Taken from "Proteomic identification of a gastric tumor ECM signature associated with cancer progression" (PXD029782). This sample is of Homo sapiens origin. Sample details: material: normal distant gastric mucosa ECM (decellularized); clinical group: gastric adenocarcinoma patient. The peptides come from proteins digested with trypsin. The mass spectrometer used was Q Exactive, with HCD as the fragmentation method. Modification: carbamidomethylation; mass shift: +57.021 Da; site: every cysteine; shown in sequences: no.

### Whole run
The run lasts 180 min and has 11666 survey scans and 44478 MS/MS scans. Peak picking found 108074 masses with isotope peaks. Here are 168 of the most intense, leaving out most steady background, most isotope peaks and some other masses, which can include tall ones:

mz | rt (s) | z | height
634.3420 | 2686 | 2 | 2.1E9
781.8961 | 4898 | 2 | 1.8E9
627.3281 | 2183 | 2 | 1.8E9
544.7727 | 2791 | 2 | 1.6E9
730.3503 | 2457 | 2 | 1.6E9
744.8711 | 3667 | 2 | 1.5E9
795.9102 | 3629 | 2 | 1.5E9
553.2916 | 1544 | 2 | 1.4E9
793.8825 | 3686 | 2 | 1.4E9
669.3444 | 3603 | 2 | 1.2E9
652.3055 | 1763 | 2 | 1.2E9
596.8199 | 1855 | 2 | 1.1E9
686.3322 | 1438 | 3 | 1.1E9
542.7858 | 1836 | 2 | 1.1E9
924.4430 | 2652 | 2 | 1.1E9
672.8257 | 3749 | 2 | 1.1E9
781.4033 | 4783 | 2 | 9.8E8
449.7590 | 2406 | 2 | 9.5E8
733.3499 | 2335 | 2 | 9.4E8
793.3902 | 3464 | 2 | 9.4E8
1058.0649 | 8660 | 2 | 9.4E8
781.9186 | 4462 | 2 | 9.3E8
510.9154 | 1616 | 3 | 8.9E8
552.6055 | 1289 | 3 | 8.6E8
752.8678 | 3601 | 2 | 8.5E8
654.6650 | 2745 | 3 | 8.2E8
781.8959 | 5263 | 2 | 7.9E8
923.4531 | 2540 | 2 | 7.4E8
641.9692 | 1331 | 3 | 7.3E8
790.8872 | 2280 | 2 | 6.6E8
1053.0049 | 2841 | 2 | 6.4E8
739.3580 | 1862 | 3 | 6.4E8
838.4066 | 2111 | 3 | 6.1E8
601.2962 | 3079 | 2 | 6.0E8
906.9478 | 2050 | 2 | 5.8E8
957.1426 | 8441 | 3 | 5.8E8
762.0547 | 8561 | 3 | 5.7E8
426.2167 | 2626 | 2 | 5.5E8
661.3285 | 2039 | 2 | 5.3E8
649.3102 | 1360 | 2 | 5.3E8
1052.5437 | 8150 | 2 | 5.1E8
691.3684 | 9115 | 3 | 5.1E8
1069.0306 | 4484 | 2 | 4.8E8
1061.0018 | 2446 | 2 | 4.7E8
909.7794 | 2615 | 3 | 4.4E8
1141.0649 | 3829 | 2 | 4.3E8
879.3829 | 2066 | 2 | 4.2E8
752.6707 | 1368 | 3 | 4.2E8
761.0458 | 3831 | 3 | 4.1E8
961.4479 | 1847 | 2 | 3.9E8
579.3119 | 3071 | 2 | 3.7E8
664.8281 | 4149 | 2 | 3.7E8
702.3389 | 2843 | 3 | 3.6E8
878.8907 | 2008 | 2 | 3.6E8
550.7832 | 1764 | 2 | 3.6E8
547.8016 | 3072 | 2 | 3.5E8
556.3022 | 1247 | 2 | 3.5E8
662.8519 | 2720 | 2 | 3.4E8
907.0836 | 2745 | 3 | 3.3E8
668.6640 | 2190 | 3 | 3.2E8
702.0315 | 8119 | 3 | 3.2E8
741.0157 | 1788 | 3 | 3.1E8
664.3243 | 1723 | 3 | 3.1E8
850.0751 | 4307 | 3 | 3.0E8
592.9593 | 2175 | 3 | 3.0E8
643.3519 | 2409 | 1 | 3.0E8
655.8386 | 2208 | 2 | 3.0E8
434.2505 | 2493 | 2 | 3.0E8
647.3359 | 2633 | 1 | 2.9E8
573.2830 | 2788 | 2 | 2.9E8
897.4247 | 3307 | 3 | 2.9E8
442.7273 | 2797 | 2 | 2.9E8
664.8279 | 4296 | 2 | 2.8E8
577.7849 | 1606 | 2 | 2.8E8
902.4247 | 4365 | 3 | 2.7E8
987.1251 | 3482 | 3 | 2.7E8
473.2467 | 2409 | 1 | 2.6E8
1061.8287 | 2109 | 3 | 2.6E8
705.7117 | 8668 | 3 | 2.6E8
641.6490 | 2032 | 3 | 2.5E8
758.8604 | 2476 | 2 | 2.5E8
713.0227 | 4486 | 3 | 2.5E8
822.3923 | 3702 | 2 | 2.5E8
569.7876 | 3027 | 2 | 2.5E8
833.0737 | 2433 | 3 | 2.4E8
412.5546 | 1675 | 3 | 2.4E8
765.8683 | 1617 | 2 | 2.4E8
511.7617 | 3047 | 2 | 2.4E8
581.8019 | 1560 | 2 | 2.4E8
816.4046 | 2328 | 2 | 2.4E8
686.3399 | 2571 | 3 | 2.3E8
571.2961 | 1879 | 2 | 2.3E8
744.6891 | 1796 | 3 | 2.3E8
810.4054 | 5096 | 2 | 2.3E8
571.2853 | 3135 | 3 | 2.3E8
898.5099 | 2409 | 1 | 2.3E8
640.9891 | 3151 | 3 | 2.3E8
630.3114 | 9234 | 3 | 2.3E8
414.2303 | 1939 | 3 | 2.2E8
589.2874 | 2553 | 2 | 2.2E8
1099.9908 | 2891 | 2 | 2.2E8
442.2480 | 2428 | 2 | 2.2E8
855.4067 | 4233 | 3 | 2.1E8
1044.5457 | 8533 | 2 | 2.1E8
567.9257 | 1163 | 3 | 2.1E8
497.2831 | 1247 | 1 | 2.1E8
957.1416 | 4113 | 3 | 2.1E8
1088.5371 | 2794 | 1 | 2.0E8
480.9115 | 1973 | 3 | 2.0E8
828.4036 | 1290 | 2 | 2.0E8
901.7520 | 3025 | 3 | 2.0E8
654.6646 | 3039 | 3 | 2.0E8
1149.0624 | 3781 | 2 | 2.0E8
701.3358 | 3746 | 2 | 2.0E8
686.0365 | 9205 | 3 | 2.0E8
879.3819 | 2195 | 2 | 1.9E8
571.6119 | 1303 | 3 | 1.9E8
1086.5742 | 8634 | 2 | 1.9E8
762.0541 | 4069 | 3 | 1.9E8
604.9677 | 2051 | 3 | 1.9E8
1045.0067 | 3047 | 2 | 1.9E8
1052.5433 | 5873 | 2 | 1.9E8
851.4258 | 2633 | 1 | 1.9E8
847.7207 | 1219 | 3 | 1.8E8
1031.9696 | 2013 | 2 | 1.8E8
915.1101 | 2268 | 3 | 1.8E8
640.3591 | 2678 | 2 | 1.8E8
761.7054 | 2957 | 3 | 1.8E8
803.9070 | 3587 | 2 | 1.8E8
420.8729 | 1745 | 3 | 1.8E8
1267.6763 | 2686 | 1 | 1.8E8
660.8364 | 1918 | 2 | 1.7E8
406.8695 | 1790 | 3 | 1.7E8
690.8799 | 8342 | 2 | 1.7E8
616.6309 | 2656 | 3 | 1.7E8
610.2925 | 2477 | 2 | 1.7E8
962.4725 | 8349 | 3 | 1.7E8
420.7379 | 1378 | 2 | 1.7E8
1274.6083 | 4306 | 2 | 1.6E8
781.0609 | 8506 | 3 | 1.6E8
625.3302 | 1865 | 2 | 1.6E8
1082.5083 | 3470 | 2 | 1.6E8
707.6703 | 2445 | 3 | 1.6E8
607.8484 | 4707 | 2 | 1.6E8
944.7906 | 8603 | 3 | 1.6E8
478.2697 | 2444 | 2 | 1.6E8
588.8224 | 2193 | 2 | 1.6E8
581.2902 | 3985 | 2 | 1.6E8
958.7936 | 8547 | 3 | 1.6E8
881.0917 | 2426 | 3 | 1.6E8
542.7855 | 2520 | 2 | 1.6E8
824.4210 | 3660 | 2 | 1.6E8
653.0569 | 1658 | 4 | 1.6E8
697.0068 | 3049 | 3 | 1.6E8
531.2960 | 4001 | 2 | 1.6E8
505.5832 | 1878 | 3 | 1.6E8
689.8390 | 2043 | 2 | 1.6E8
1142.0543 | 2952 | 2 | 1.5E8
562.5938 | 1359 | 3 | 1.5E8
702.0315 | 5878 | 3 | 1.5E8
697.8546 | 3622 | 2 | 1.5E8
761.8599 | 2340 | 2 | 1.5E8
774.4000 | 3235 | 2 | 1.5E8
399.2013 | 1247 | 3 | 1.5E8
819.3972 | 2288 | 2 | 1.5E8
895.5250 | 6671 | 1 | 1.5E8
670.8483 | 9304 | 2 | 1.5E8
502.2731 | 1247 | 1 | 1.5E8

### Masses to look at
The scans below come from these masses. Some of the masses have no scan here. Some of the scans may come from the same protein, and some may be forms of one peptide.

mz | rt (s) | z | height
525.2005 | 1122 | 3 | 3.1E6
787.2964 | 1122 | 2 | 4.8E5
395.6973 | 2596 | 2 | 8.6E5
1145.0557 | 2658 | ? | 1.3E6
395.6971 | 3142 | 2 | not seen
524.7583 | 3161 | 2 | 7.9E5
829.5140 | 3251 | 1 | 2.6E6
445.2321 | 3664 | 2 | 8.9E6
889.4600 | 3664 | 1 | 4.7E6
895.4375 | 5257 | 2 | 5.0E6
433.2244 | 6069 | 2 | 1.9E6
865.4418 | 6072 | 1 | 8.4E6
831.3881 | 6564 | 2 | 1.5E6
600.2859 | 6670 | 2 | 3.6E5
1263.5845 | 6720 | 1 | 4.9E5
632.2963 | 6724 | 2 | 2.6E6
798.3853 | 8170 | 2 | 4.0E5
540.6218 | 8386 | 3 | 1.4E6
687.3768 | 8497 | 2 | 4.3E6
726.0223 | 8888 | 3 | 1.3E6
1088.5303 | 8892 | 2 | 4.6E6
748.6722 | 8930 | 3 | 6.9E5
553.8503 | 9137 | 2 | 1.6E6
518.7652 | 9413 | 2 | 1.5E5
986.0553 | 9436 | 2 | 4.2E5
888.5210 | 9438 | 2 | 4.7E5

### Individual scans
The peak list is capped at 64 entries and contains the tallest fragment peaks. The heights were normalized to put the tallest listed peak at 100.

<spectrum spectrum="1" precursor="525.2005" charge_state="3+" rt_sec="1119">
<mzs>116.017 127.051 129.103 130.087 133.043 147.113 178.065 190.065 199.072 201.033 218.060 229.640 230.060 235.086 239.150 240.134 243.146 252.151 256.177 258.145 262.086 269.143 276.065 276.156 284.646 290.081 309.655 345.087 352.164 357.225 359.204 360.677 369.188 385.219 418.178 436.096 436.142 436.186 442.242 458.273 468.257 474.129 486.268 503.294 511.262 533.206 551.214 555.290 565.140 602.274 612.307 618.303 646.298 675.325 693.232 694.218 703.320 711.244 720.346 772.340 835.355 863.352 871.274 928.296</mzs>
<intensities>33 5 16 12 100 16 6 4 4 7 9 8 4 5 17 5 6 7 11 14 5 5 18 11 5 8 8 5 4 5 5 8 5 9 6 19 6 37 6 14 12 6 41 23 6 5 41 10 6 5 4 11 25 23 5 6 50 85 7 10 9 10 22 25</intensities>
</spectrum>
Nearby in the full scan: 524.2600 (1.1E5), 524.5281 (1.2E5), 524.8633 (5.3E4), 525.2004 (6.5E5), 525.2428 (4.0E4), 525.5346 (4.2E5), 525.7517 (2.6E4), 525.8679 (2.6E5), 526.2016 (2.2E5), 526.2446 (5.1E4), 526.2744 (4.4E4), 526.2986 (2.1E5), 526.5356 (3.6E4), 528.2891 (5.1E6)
Candidates, best first:
1. VRETCGCCDCEK: very strong
From: Collagen alpha-2(VI) chain (COL6A2, P12110)
Marked peaks: 129.103 y1-H2O | 130.087 y1-NH3 | 133.043 imm C(cam) | 147.113 y1 | 190.065 internal-CG-CO | 218.060 internal-CG | 239.150 b2-NH3 | 256.177 b2 | 258.145 y2-H2O | 262.086 internal-TC | 276.065 internal-CD | 276.156 y2 | 290.081 internal-CE | 352.164 b6^2 | 357.225 a3 | 385.219 b3 | 418.178 y3-H2O | 436.096 internal-CCD | 436.142 y6^2 | 436.186 y3 | 458.273 a4 | 468.257 b4-H2O | 486.268 b4 | 533.206 y4-H2O | 551.214 y4 | 565.140 internal-CDCE | 618.303 a5 | 646.298 b5 | 675.325 a6 | 693.232 y5-H2O | 694.218 y5-NH3 | 703.320 b6 | 711.244 y5 | 835.355 a7 | 863.352 b7 | 871.274 y6 | 928.296 y7

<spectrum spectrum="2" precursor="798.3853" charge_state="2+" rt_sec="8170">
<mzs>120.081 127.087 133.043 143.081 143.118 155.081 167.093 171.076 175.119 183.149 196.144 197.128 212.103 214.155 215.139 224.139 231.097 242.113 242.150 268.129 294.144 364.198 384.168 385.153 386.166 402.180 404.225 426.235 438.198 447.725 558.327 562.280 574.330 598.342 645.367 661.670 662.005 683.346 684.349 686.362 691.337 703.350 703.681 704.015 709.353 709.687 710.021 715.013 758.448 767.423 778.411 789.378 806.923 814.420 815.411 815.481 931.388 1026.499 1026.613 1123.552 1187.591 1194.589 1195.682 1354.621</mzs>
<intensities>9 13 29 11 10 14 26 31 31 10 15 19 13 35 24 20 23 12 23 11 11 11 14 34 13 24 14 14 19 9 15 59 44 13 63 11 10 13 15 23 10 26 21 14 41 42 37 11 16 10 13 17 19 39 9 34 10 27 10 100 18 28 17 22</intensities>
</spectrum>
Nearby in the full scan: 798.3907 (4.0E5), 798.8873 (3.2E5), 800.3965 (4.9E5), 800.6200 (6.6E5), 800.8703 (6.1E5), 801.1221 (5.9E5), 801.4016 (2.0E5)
Candidates, best first:
1. QLCAPPDQPWVER: very strong
From: C-C motif chemokine 19 (CCL19, Q99731)
Marked peaks: 133.043 imm C(cam) | 175.119 y1 | 214.155 a2 | 224.139 b2-H2O | 242.150 b2 | 384.168 b3-H2O | 385.153 b3-NH3 | 402.180 b3 | 438.198 internal-PPDQ | 562.280 y9^2 | 686.362 y5 | 789.378 p-H2O^2 | 814.420 y6 | 1026.499 y8 | 1123.552 y9 | 1194.589 y10 | 1354.621 y11

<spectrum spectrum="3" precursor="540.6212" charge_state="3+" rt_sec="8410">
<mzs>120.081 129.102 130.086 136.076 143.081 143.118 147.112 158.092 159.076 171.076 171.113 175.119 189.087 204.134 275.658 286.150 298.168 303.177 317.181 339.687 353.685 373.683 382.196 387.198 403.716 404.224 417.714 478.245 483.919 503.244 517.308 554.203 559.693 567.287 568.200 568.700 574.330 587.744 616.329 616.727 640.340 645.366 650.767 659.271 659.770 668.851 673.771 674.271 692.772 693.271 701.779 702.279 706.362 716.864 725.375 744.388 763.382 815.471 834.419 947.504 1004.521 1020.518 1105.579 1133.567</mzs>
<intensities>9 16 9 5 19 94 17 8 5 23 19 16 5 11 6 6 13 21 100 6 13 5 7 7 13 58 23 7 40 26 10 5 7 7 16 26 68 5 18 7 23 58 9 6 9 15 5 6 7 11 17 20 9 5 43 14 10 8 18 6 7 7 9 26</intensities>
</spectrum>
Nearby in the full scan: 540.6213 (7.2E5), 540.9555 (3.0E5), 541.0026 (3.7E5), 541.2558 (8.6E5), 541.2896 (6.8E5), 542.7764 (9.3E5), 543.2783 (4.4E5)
Candidates, best first:
1. GLP[+15.9949]GPRGPQGALGEP[+15.9949]GK: moderate
From: Collagen alpha-2(VI) chain (COL6A2, P12110), if the peptide is right
Marked peaks: 129.102 y1-H2O | 130.086 y1-NH3 | 143.118 a2 | 147.112 y1 | 171.113 b2 | 204.134 y2 | 317.181 y3 | 483.919 y15^3 | 503.244 y5 | 616.329 y6 | 640.340 y13^2 | 668.851 y14^2 | 716.864 y15-NH3^2 | 725.375 y15^2 | 744.388 y8 | 1004.521 b11

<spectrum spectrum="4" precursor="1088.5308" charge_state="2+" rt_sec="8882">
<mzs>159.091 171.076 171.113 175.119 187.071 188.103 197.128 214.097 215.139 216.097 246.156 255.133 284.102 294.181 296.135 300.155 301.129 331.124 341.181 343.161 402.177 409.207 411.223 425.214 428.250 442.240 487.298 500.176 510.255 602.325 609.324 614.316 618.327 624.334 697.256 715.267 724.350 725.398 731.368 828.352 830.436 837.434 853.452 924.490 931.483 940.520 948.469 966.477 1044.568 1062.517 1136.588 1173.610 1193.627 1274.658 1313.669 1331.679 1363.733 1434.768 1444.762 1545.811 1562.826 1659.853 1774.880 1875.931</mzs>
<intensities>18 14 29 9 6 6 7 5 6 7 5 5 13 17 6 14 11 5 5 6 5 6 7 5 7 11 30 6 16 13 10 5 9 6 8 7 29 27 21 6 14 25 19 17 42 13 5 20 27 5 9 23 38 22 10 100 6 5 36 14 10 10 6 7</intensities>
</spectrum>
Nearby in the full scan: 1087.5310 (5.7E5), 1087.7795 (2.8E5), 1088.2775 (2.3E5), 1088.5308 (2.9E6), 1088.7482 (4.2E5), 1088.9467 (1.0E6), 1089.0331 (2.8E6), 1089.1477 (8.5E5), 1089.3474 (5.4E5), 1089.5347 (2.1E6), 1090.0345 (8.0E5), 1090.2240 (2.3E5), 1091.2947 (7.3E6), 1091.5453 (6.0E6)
Candidates, best first:
1. WNTDNTLGTEITVEDQLAR: very strong
From: Non-selective voltage-gated ion channel VDAC1 (VDAC1, P21796)
Marked peaks: 159.091 imm W | 171.113 internal-LG | 175.119 y1 | 188.103 internal-NT-CO | 197.128 internal-TL-H2O | 215.139 internal-TL | 216.097 internal-NT | 246.156 y2 | 284.102 b2-NH3 | 301.129 b2 | 331.124 internal-NTD | 402.177 b3 | 487.298 y4 | 500.176 b4-NH3 | 602.325 y5 | 715.267 b6-NH3 | 731.368 y6 | 828.352 b7-NH3 | 830.436 y7 | 931.483 y8 | 1044.568 y9 | 1173.610 y10 | 1274.658 y11 | 1313.669 y12-H2O | 1331.679 y12 | 1444.762 y13 | 1545.811 y14 | 1659.853 y15 | 1774.880 y16 | 1875.931 y17

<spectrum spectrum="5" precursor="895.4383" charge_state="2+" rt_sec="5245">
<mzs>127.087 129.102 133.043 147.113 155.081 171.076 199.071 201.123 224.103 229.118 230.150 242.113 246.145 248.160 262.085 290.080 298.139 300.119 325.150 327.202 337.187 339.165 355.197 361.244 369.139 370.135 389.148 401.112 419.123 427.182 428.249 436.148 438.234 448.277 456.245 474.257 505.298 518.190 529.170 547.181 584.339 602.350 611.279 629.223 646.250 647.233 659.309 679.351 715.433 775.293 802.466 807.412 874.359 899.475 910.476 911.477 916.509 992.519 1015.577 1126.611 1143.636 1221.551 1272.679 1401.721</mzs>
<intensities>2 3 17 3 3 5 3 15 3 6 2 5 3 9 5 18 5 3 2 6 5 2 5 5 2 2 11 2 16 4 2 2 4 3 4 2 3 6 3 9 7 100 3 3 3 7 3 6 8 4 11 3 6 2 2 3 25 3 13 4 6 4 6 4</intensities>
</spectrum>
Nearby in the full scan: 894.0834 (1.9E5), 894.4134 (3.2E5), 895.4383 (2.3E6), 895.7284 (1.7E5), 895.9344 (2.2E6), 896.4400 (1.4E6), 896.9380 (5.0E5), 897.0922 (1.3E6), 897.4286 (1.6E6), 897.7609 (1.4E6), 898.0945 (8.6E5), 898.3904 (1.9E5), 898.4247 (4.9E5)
Candidates, best first:
1. DICEEQVNSLPGSITK: very strong
From: Complement C3 (C3, P01024)
Marked peaks: 127.087 internal-PG-CO | 129.102 y1-H2O | 133.043 imm C(cam) | 147.113 y1 | 155.081 internal-PG | 201.123 a2 | 224.103 internal-PGS-H2O | 229.118 b2 | 230.150 y2-H2O | 242.113 internal-PGS | 248.160 y2 | 262.085 internal-CE-CO | 290.080 internal-CE | 355.197 internal-SLPG | 361.244 y3 | 389.148 b3 | 401.112 internal-CEE-H2O | 419.123 internal-CEE | 448.277 y4 | 456.245 internal-PGSIT | 505.298 y5 | 518.190 b4 | 547.181 internal-CEEQ | 584.339 y6-H2O | 602.350 y6 | 629.223 b5-H2O | 647.233 b5 | 715.433 y7 | 775.293 b6 | 802.466 y8 | 874.359 b7 | 899.475 y9-NH3 | 916.509 y9 | 1015.577 y10 | 1126.611 y11-NH3 | 1143.636 y11 | 1272.679 y12 | 1401.721 y13

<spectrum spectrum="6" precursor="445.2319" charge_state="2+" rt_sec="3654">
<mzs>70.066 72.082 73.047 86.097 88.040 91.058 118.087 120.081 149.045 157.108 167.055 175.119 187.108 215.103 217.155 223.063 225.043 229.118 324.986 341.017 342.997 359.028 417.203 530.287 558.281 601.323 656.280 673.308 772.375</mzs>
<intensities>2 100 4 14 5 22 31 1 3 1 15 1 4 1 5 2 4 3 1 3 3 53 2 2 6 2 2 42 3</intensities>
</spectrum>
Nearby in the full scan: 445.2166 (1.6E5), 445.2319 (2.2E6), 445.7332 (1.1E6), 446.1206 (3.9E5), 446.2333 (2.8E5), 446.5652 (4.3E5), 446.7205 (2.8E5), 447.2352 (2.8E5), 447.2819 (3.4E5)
Candidates, best first:
1. RCGALDVV: weak
From: Collagen alpha-2(VI) chain (COL6A2, P12110), if the peptide is right
Marked peaks: 72.082 imm V | 86.097 imm L/I | 88.040 imm D | 118.087 y1 | 187.108 internal-DV-CO | 215.103 internal-DV | 217.155 y2 | 229.118 internal-LD | 530.287 a5 | 558.281 b5 | 656.280 b6-NH3 | 673.308 b6 | 772.375 b7

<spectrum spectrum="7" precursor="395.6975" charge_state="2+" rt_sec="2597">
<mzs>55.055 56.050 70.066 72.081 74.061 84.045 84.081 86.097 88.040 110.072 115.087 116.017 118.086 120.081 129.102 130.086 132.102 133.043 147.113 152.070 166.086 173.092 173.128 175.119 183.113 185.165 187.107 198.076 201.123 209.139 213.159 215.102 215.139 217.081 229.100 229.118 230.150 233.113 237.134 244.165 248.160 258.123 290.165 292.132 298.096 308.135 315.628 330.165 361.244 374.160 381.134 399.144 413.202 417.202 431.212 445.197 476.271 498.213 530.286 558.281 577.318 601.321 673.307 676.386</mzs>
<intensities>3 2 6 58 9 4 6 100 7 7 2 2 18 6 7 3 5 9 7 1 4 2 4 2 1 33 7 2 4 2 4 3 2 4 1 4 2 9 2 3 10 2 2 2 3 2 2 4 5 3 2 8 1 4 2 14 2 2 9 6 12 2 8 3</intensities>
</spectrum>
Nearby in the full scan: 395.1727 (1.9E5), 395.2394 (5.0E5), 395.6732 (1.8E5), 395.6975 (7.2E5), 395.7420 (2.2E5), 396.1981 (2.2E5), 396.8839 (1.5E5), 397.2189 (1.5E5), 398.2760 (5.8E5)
Candidates, best first:
1. RCGALDV: moderate
From: Collagen alpha-2(VI) chain (COL6A2, P12110), if the peptide is right
Marked peaks: 72.081 imm V | 86.097 imm L/I | 88.040 imm D | 118.086 y1 | 133.043 imm C(cam) | 201.123 internal-LD-CO | 215.102 y2-H2O | 229.118 internal-LD | 233.113 y2 | 374.160 b3 | 417.202 a4 | 445.197 b4 | 530.286 a5 | 558.281 b5 | 673.307 b6

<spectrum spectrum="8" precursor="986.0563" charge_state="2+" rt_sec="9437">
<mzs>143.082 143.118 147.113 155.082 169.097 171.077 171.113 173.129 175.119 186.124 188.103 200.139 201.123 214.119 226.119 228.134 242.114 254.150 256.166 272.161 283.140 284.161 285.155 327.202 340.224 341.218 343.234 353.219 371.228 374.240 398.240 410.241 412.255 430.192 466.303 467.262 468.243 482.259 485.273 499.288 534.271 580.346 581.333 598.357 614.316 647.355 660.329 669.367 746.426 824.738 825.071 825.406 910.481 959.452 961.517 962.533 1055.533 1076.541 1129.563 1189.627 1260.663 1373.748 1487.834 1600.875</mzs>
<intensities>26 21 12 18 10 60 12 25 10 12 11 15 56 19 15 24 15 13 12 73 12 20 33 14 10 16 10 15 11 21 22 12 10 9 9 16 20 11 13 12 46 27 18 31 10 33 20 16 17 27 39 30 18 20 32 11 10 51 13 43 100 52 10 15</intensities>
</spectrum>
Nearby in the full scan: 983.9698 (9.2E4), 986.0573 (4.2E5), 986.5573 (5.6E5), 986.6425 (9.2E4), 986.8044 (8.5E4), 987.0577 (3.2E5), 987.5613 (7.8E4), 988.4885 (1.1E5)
Candidates, best first:
1. SLAVNLIAIDSQVLCGAVK: strong
From: Complement C3 (C3, P01024)
Marked peaks: 143.118 internal-AV-CO | 147.113 y1 | 171.113 internal-AV | 173.129 a2 | 186.124 internal-VN-CO | 200.139 internal-NL-CO | 201.123 b2 | 214.119 internal-VN | 228.134 internal-NL | 254.150 b3-H2O | 272.161 b3 | 285.155 internal-AVN | 327.202 internal-VNL | 341.218 internal-NLI | 343.234 a4 | 353.219 b4-H2O | 371.228 b4 | 374.240 y4 | 398.240 internal-LAVN | 412.255 internal-NLIA | 430.192 internal-DSQV | 467.262 b5-H2O | 468.243 b5-NH3 | 485.273 b5 | 534.271 y5 | 580.346 b6-H2O | 581.333 b6-NH3 | 598.357 b6 | 647.355 y6 | 746.426 y7 | 961.517 y9 | 1076.541 y10 | 1189.627 y11 | 1260.663 y12 | 1373.748 y13 | 1600.875 y15

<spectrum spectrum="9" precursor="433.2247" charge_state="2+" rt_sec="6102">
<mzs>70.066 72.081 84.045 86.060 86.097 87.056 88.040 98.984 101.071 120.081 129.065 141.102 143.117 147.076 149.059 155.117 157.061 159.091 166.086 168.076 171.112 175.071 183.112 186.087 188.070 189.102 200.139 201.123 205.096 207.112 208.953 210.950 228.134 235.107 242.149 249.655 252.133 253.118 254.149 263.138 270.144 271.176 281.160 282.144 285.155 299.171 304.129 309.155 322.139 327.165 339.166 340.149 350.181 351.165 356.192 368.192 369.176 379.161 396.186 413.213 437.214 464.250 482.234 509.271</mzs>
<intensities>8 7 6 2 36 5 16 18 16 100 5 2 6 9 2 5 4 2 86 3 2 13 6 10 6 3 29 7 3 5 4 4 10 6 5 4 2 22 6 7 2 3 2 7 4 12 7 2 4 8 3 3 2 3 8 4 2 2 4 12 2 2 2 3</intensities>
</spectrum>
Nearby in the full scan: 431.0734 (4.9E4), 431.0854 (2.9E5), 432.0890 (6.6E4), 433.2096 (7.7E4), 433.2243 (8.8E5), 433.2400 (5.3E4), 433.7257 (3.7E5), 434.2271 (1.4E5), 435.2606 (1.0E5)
Candidates, best first:
1. NLQGISSF: very strong
From: Collagen alpha-2(VI) chain (COL6A2, P12110)
Marked peaks: 84.045 imm Q-NH3 | 86.097 imm L/I | 87.056 a1 | 101.071 imm Q | 120.081 imm F | 143.117 internal-GI-CO | 147.076 internal-SS-CO | 157.061 internal-SS-H2O | 166.086 y1 | 171.112 internal-GI | 175.071 internal-SS | 183.112 internal-IS-H2O | 186.087 internal-QG | 200.139 a2 | 201.123 internal-IS | 228.134 b2 | 235.107 y2-H2O | 242.149 internal-LQ | 253.118 y2 | 299.171 internal-LQG | 322.139 y3-H2O | 339.166 b3-NH3 | 340.149 y3 | 356.192 b3 | 396.186 b4-NH3 | 413.213 b4 | 509.271 b5-NH3

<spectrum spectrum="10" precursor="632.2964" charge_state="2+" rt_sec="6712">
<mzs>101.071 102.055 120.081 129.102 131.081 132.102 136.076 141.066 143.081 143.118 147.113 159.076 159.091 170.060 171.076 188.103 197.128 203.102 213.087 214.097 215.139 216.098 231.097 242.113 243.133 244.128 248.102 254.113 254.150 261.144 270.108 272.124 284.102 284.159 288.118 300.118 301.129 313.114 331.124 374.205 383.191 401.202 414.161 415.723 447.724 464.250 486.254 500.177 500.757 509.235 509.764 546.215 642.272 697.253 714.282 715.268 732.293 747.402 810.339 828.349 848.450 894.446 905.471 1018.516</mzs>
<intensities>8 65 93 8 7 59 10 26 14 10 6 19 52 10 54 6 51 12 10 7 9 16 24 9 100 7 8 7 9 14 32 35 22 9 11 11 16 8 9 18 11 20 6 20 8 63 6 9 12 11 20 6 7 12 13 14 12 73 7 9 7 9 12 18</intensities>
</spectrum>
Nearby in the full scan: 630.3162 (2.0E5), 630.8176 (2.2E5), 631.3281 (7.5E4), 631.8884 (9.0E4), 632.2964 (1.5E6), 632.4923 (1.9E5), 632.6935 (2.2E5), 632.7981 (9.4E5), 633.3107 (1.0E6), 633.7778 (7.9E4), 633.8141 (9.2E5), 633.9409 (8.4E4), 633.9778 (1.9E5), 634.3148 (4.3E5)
Against scan 4, the neutral mass is about 912.47 Da lighter. Shared peaks include scan 4's b2. Shifted by that mass: scan 4's y9 to 132.102 (y1 here), y10 to 261.144 (y2 here).
Candidates, best first:
1. WNTDNTLGTEI: very strong
From: Non-selective voltage-gated ion channel VDAC1 (VDAC1, P21796) (or a close relative)
Marked peaks: 102.055 imm E | 132.102 y1 | 159.091 imm W | 243.133 y2-H2O | 261.144 y2 | 270.108 internal-GTE-H2O | 284.102 b2-NH3 | 288.118 internal-GTE | 301.129 b2 | 313.114 internal-NTD-H2O | 331.124 internal-NTD | 401.202 y4-H2O | 500.177 b4-NH3 | 714.282 b6-H2O | 715.268 b6-NH3 | 732.293 b6 | 828.349 b7-NH3

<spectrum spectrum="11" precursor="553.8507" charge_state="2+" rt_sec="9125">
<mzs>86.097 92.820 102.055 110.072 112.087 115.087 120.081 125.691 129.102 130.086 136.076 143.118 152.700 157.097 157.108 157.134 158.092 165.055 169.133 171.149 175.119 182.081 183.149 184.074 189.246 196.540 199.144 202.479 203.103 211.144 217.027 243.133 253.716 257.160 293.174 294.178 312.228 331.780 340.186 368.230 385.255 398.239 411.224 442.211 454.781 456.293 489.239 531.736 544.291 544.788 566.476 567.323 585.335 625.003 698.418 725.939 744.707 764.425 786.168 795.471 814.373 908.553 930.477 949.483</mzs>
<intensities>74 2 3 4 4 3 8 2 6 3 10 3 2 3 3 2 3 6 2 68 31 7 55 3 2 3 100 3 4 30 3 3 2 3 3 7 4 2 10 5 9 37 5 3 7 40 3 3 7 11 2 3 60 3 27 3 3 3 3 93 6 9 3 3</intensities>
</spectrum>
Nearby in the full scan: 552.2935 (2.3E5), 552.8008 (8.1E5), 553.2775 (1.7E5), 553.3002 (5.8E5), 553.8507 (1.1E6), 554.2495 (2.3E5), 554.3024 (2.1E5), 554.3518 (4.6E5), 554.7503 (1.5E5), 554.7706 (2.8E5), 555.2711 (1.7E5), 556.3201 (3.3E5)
Candidates, best first:
1. VVLPIEAPIR: very strong
From: Cytochrome c oxidase subunit 2 (MT-CO2, P00403)
Marked peaks: 86.097 imm L/I | 102.055 imm E | 112.087 imm R-NH3 | 157.108 y1-H2O | 158.092 y1-NH3 | 171.149 a2 | 175.119 y1 | 183.149 internal-LP-CO | 199.144 b2 | 211.144 internal-LP | 243.133 internal-IE | 293.174 y5^2 | 312.228 b3 | 340.186 internal-PIE | 368.230 y3-NH3 | 385.255 y3 | 398.239 y7^2 | 411.224 internal-PIEA | 454.781 y8^2 | 456.293 y4 | 567.323 y5-H2O | 585.335 y5 | 698.418 y6 | 795.471 y7 | 908.553 y8

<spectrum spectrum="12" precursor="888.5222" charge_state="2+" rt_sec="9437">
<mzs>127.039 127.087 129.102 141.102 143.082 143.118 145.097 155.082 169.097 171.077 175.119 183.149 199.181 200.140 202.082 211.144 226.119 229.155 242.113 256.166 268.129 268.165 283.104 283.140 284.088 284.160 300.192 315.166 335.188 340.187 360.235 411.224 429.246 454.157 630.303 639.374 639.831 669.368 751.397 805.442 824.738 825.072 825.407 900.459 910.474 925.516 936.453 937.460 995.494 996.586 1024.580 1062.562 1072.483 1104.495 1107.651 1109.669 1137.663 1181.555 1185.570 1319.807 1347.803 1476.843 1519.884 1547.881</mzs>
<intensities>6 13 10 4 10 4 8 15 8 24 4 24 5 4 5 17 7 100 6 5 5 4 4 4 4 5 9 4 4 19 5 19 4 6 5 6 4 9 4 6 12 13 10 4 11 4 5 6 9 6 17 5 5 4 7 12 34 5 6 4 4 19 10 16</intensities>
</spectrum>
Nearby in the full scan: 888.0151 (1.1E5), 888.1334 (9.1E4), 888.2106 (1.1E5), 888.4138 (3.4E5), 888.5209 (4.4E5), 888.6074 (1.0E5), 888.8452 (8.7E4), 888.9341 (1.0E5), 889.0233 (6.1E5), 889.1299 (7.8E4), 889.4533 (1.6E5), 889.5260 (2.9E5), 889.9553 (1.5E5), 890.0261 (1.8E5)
Candidates, best first:
1. LLDVDNRVVLPIEAPI: moderate
From: Cytochrome c oxidase subunit 2 (MT-CO2, P00403), if the peptide is right
Marked peaks: 199.181 a2 | 211.144 y2-H2O | 229.155 y2 | 300.192 y3 | 340.187 internal-PIE | 411.224 y4-H2O | 639.374 y6 | 925.516 b8 | 996.586 a9 | 1024.580 b9 | 1109.669 a10 | 1137.663 b10 | 1319.807 a12 | 1347.803 b12 | 1476.843 b13 | 1519.884 a14 | 1547.881 b14

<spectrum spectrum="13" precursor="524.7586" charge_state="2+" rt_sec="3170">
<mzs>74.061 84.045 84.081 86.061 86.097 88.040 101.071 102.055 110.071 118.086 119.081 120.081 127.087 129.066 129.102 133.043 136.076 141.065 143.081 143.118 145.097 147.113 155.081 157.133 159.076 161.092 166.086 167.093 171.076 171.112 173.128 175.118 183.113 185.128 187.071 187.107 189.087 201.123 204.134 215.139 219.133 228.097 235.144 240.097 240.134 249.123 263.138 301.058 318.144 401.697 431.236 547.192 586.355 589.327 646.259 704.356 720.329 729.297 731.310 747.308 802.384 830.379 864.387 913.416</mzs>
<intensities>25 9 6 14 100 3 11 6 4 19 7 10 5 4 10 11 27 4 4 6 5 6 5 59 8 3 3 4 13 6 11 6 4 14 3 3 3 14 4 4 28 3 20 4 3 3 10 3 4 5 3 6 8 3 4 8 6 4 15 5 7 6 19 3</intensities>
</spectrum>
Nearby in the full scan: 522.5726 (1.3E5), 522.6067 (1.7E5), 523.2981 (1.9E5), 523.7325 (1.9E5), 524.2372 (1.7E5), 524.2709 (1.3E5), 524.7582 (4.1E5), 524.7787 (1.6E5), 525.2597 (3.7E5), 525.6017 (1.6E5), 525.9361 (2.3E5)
Candidates, best first:
1. ALCDRDVTV: very strong
From: Collagen alpha-2(VI) chain (COL6A2, P12110)
Marked peaks: 74.061 imm T | 86.097 imm L/I | 88.040 imm D | 118.086 y1 | 133.043 imm C(cam) | 157.133 a2 | 185.128 b2 | 201.123 y2-H2O | 219.133 y2 | 547.192 internal-CDRD | 589.327 y5 | 704.356 y6 | 731.310 b6 | 802.384 a7 | 830.379 b7 | 864.387 y7 | 913.416 b8-H2O

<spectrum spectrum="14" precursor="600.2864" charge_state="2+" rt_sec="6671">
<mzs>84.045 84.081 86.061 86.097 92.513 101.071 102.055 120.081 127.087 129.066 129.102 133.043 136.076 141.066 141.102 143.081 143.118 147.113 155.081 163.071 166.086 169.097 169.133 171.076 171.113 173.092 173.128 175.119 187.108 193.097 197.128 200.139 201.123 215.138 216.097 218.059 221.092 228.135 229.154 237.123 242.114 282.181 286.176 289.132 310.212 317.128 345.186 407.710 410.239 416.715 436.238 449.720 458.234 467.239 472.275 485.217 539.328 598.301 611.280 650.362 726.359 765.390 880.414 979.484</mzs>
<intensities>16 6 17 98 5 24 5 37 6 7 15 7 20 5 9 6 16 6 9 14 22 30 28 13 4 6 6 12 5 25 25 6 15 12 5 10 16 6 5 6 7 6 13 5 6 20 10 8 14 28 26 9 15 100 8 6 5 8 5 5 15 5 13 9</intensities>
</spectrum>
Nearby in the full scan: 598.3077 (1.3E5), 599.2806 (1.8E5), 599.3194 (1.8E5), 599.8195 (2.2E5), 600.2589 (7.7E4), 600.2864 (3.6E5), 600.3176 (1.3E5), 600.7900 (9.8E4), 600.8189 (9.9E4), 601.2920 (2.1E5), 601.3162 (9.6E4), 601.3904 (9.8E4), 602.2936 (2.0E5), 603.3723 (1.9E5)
Candidates, best first:
1. GAP[+15.9949]GEKGEP[+15.9949]GP[+15.9949]R: very weak
From: Collagen alpha-2(VI) chain (COL6A2, P12110), if the peptide is right
Marked peaks: 84.045 imm E-H2O | 84.081 imm K-NH3 | 101.071 a2 | 102.055 imm E | 129.066 b2 | 175.119 y1 | 242.114 b3 | 345.186 y3 | 458.234 y4

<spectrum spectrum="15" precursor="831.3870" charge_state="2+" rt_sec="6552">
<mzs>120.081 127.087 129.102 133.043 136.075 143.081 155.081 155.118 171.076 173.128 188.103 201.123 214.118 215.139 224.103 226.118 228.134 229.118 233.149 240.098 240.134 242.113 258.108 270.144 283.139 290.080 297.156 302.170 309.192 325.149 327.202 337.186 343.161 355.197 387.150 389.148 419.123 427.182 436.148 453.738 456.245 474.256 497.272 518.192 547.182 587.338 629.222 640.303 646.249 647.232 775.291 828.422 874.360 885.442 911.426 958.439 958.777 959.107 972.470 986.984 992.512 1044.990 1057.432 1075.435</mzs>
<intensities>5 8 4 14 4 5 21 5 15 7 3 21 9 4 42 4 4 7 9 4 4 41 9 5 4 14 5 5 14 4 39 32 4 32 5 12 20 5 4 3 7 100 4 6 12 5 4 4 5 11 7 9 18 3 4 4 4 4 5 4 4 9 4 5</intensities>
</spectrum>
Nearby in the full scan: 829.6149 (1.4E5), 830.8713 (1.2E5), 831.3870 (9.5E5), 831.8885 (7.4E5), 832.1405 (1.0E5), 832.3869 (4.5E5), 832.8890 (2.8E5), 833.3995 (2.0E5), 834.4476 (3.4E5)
Against scan 5, the neutral mass is about 128.10 Da lighter. Recurring here: that scan's b2, b3, b4, b5, b6 and b7. Shifted by that mass: that scan's y3 to 233.149 (y2 here), y6 to 474.256 (y5 here), y7 to 587.338 (y6 here).
Candidates, best first:
1. DICEEQVNSLPGSIT: very strong
From: Complement C3 (C3, P01024)
Marked peaks: 133.043 imm C(cam) | 201.123 a2 | 215.139 y2-H2O | 224.103 internal-PGS-H2O | 229.118 b2 | 233.149 y2 | 242.113 internal-PGS | 302.170 y3-H2O | 355.197 internal-SLPG | 387.150 internal-EEQ | 389.148 b3 | 419.123 internal-CEE | 456.245 y5-H2O | 474.256 y5 | 518.192 b4 | 547.182 internal-CEEQ | 587.338 y6 | 629.222 b5-H2O | 647.232 b5 | 775.291 b6 | 874.360 b7 | 1057.432 b9-H2O | 1075.435 b9

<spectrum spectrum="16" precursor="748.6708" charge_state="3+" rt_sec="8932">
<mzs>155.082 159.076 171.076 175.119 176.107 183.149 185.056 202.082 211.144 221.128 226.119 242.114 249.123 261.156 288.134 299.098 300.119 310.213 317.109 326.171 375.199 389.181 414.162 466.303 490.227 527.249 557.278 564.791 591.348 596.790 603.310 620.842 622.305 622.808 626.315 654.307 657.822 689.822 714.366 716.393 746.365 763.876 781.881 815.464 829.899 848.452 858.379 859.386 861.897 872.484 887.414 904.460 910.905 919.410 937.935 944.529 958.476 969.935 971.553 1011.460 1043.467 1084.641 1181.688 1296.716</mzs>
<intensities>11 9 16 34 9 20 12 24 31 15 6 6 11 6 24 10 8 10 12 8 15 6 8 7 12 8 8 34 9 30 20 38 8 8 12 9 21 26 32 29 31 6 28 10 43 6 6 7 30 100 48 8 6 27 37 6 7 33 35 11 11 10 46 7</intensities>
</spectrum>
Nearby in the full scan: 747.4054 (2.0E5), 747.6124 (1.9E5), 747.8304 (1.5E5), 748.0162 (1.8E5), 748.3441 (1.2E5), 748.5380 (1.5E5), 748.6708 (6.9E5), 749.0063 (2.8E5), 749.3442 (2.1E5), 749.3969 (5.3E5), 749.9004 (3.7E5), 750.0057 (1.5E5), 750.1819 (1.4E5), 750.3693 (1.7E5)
Candidates, best first:
1. GTFTDCALAN[+0.9840]M[+15.9949]TEQIRQDR: strong
From: Collagen alpha-2(VI) chain (COL6A2, P12110)
Marked peaks: 159.076 b2 | 175.119 y1 | 288.134 b3-H2O | 389.181 b4-H2O | 557.278 y4-NH3 | 564.791 y9-CH4SO^2 | 596.790 y9^2 | 622.305 y10-CH4SO^2 | 622.808 y10-CH4SO^2 iso1 | 654.307 y10^2 | 657.822 y11-CH4SO^2 | 689.822 y11^2 | 714.366 y12-CH4SO^2 | 746.365 y12^2 | 781.881 y13^2 | 829.899 y14-CH4SO^2 | 861.897 y14^2 | 887.414 y15-CH4SO^2 | 910.905 y15-NH3^2 | 919.410 y15^2 | 937.935 y16-CH4SO^2 | 969.935 y16^2 | 1043.467 y17^2

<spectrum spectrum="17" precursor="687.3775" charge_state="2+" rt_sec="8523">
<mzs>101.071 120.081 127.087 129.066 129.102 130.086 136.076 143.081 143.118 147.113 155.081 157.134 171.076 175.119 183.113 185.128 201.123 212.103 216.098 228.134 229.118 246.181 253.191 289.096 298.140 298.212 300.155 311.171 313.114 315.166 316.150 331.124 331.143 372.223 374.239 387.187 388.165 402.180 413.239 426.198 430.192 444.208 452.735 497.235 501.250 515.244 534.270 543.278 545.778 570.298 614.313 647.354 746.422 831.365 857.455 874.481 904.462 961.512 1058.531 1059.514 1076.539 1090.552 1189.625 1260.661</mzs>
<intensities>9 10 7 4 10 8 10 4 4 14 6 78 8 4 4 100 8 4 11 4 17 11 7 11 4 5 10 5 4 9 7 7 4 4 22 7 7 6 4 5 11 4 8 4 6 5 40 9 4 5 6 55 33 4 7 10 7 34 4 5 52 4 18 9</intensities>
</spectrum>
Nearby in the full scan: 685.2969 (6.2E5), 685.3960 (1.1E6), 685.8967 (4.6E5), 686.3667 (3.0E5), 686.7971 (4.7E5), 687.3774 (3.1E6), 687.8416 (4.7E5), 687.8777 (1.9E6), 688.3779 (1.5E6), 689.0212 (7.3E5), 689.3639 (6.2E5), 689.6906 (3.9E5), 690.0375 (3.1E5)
Compared with scan 8, the neutral mass is about 597.36 Da lighter. Shared peaks include scan 8's y4, y5, y6, y7, y9, y10, y11 and y12.
Candidates, best first:
1. IAIDSQVLCGAVK: very strong
From: Complement C3 (C3, P01024)
Marked peaks: 101.071 imm Q | 129.066 internal-GA | 129.102 y1-H2O | 130.086 y1-NH3 | 147.113 y1 | 157.134 a2 | 185.128 b2 | 201.123 internal-ID-CO | 216.098 internal-SQ | 228.134 internal-QV | 229.118 internal-ID | 246.181 y2 | 289.096 internal-CGA | 298.140 internal-IDS-H2O | 298.212 b3 | 300.155 internal-AID | 313.114 internal-DSQ-H2O | 315.166 internal-SQV | 316.150 internal-IDS | 331.124 internal-DSQ | 331.143 internal-LCG | 374.239 y4 | 387.187 internal-AIDS | 388.165 internal-CGAV | 402.180 internal-LCGA | 413.239 b4 | 430.192 internal-DSQV | 444.208 internal-IDSQ | 501.250 internal-QVLC | 534.270 y5 | 647.354 y6 | 746.422 y7 | 857.455 y8-NH3 | 874.481 y8 | 961.512 y9 | 1058.531 y10-H2O | 1059.514 y10-NH3 | 1076.539 y10 | 1189.625 y11 | 1260.661 y12

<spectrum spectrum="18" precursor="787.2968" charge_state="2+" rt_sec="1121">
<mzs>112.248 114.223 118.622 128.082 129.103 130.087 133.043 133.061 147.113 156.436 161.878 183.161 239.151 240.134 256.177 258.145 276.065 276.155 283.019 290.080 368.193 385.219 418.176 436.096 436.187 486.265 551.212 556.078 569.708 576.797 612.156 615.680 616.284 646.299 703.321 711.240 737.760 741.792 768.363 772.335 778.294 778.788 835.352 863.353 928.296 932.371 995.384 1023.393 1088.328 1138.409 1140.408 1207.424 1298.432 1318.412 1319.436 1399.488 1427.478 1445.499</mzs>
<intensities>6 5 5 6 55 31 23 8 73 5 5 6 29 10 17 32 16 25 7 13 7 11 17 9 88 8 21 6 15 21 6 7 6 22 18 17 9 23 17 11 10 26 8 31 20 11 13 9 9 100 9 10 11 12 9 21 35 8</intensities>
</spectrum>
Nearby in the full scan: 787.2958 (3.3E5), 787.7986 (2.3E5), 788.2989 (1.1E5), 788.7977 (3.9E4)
The same neutral mass as scan 1, in a different charge state and at about the same time. Recurring here: scan 1's b6, b7, y1, y2, y3, y4, y5 and y7.
Candidates, best first:
1. VRETCGCCDCEK: very strong
From: Collagen alpha-2(VI) chain (COL6A2, P12110)
Marked peaks: 129.103 y1-H2O | 130.087 y1-NH3 | 133.043 imm C(cam) | 147.113 y1 | 239.151 b2-NH3 | 256.177 b2 | 258.145 y2-H2O | 276.065 internal-CD | 276.155 y2 | 290.080 internal-CE | 368.193 b3-NH3 | 385.219 b3 | 418.176 y3-H2O | 436.096 internal-CCD | 436.187 y3 | 486.265 b4 | 551.212 y4 | 569.708 b9^2 | 646.299 b5 | 703.321 b6 | 711.240 y5 | 737.760 y11^2 | 778.294 p-H2O^2 | 778.788 p-NH3^2 | 835.352 a7 | 863.353 b7 | 928.296 y7 | 995.384 a8 | 1023.393 b8 | 1088.328 y8 | 1138.409 b9 | 1298.432 b10 | 1318.412 y10 | 1399.488 a11 | 1427.478 b11

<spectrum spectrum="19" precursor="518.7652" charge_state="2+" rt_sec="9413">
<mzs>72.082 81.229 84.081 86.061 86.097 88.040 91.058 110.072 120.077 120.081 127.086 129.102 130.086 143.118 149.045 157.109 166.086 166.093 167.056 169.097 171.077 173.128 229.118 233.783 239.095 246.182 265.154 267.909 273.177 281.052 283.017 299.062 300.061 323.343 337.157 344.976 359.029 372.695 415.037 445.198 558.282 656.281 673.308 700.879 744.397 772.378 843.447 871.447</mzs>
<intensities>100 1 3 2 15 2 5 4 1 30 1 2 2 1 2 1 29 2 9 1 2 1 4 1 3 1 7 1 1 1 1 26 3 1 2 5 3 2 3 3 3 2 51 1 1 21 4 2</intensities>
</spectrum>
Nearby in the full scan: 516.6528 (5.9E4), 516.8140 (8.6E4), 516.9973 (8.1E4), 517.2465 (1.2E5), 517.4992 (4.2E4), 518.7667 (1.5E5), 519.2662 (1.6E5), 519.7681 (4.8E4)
Candidates, best first:
1. RCGALDVVF: very strong
From: Collagen alpha-2(VI) chain (COL6A2, P12110)
Marked peaks: 72.082 imm V | 86.097 imm L/I | 88.040 imm D | 120.081 imm F | 166.086 y1 | 229.118 internal-LD | 265.154 y2 | 337.157 b6^2 | 445.198 b4 | 558.282 b5 | 656.281 b6-NH3 | 673.308 b6 | 772.378 b7 | 843.447 a8 | 871.447 b8

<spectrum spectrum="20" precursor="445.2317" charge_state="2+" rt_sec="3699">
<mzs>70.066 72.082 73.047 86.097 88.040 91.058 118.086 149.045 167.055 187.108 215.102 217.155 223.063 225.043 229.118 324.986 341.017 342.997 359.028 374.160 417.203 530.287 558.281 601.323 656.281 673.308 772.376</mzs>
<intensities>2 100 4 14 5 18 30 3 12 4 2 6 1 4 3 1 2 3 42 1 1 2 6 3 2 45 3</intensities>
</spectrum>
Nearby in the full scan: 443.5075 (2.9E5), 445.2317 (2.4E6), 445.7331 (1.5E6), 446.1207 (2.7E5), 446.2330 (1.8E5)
Compared with scan 19, the neutral mass is about 147.07 Da lighter. Recurring here: scan 19's b5, b6 and b7. Shifted by that mass: scan 19's y2 to 118.086 (y1 here).
Candidates, best first:
1. RCGALDVV: strong
From: Collagen alpha-2(VI) chain (COL6A2, P12110)
Marked peaks: 72.082 imm V | 86.097 imm L/I | 88.040 imm D | 118.086 y1 | 187.108 internal-DV-CO | 215.102 internal-DV | 217.155 y2 | 229.118 internal-LD | 374.160 b3 | 530.287 a5 | 558.281 b5 | 656.281 b6-NH3 | 673.308 b6 | 772.376 b7

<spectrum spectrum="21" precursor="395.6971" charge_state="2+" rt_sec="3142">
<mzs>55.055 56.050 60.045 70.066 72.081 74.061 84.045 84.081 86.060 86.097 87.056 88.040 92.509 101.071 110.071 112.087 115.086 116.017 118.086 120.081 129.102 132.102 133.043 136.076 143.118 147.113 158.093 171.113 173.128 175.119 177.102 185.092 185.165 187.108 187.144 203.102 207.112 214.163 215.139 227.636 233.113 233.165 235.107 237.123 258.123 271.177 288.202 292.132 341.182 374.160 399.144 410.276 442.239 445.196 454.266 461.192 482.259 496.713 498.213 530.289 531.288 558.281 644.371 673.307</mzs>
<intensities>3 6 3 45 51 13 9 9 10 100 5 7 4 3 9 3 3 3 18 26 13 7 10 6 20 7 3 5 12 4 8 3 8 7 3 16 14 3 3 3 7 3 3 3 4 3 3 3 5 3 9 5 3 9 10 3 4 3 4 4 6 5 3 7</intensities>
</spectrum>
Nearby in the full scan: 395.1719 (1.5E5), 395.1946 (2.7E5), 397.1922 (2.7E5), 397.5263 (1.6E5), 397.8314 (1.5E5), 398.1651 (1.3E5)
Candidates, best first:
1. RCGALDV: weak
From: Collagen alpha-2(VI) chain (COL6A2, P12110), if the peptide is right
Marked peaks: 72.081 imm V | 86.097 imm L/I | 88.040 imm D | 112.087 imm R-NH3 | 118.086 y1 | 133.043 imm C(cam) | 233.113 y2 | 374.160 b3 | 445.196 b4 | 530.289 a5 | 558.281 b5 | 673.307 b6

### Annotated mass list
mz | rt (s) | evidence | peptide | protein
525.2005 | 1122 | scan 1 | VRETCGCCDCEK | COL6A2
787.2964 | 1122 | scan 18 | VRETCGCCDCEK | COL6A2
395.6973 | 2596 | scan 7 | RCGALDV (uncertain) | COL6A2, if the peptide is right
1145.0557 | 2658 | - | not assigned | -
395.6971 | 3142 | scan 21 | RCGALDV (only a guess) | COL6A2, if the peptide is right
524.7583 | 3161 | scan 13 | ALCDRDVTV | COL6A2
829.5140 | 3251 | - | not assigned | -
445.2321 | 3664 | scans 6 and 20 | RCGALDVV | COL6A2
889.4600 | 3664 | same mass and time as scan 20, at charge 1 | RCGALDVV | COL6A2
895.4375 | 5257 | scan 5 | DICEEQVNSLPGSITK | C3
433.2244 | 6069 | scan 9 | NLQGISSF | COL6A2
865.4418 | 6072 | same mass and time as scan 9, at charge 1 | NLQGISSF | COL6A2
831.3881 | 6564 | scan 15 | DICEEQVNSLPGSIT | C3
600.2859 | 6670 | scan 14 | GAP[+15.9949]GEKGEP[+15.9949]GP[+15.9949]R (only a guess) | COL6A2, if the peptide is right
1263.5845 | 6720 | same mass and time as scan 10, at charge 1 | WNTDNTLGTEI | VDAC1 (or a close relative)
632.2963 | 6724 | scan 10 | WNTDNTLGTEI | VDAC1 (or a close relative)
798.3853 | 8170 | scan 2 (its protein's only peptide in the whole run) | QLCAPPDQPWVER | CCL19 (rests on one peptide)
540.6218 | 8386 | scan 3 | GLP[+15.9949]GPRGPQGALGEP[+15.9949]GK (uncertain) | COL6A2, if the peptide is right
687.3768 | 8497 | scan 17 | IAIDSQVLCGAVK | C3
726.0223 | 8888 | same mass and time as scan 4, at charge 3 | WNTDNTLGTEITVEDQLAR | VDAC1
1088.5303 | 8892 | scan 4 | WNTDNTLGTEITVEDQLAR | VDAC1
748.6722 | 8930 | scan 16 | GTFTDCALAN[+0.9840]M[+15.9949]TEQIRQDR | COL6A2
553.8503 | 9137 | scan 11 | VVLPIEAPIR | MT-CO2
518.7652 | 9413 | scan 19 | RCGALDVVF | COL6A2
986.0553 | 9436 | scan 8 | SLAVNLIAIDSQVLCGAVK | C3
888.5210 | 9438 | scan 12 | LLDVDNRVVLPIEAPI (uncertain) | MT-CO2, if the peptide is right

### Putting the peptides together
- Scans 1, 9, 13, 16, 18, 19 and 20: 6 peptides of Collagen alpha-2(VI) chain (COL6A2, P12110). These scans cover residues 121-128, 131-149, 598-618 and 746-754 of its 1019 residues. Scans 3, 6, 7, 14 and 21 may belong here too.
- Scans 4 and 10: 2 peptides of Non-selective voltage-gated ion channel VDAC1 (VDAC1, P21796). These scans cover residues 75-93 of its 283 residues. 1 of the peptides could also come from a close relative.
- Scans 5, 8, 15 and 17: 4 peptides of Complement C3 (C3, P01024). These scans cover residues 1087-1105 and 1156-1171 of its 1663 residues.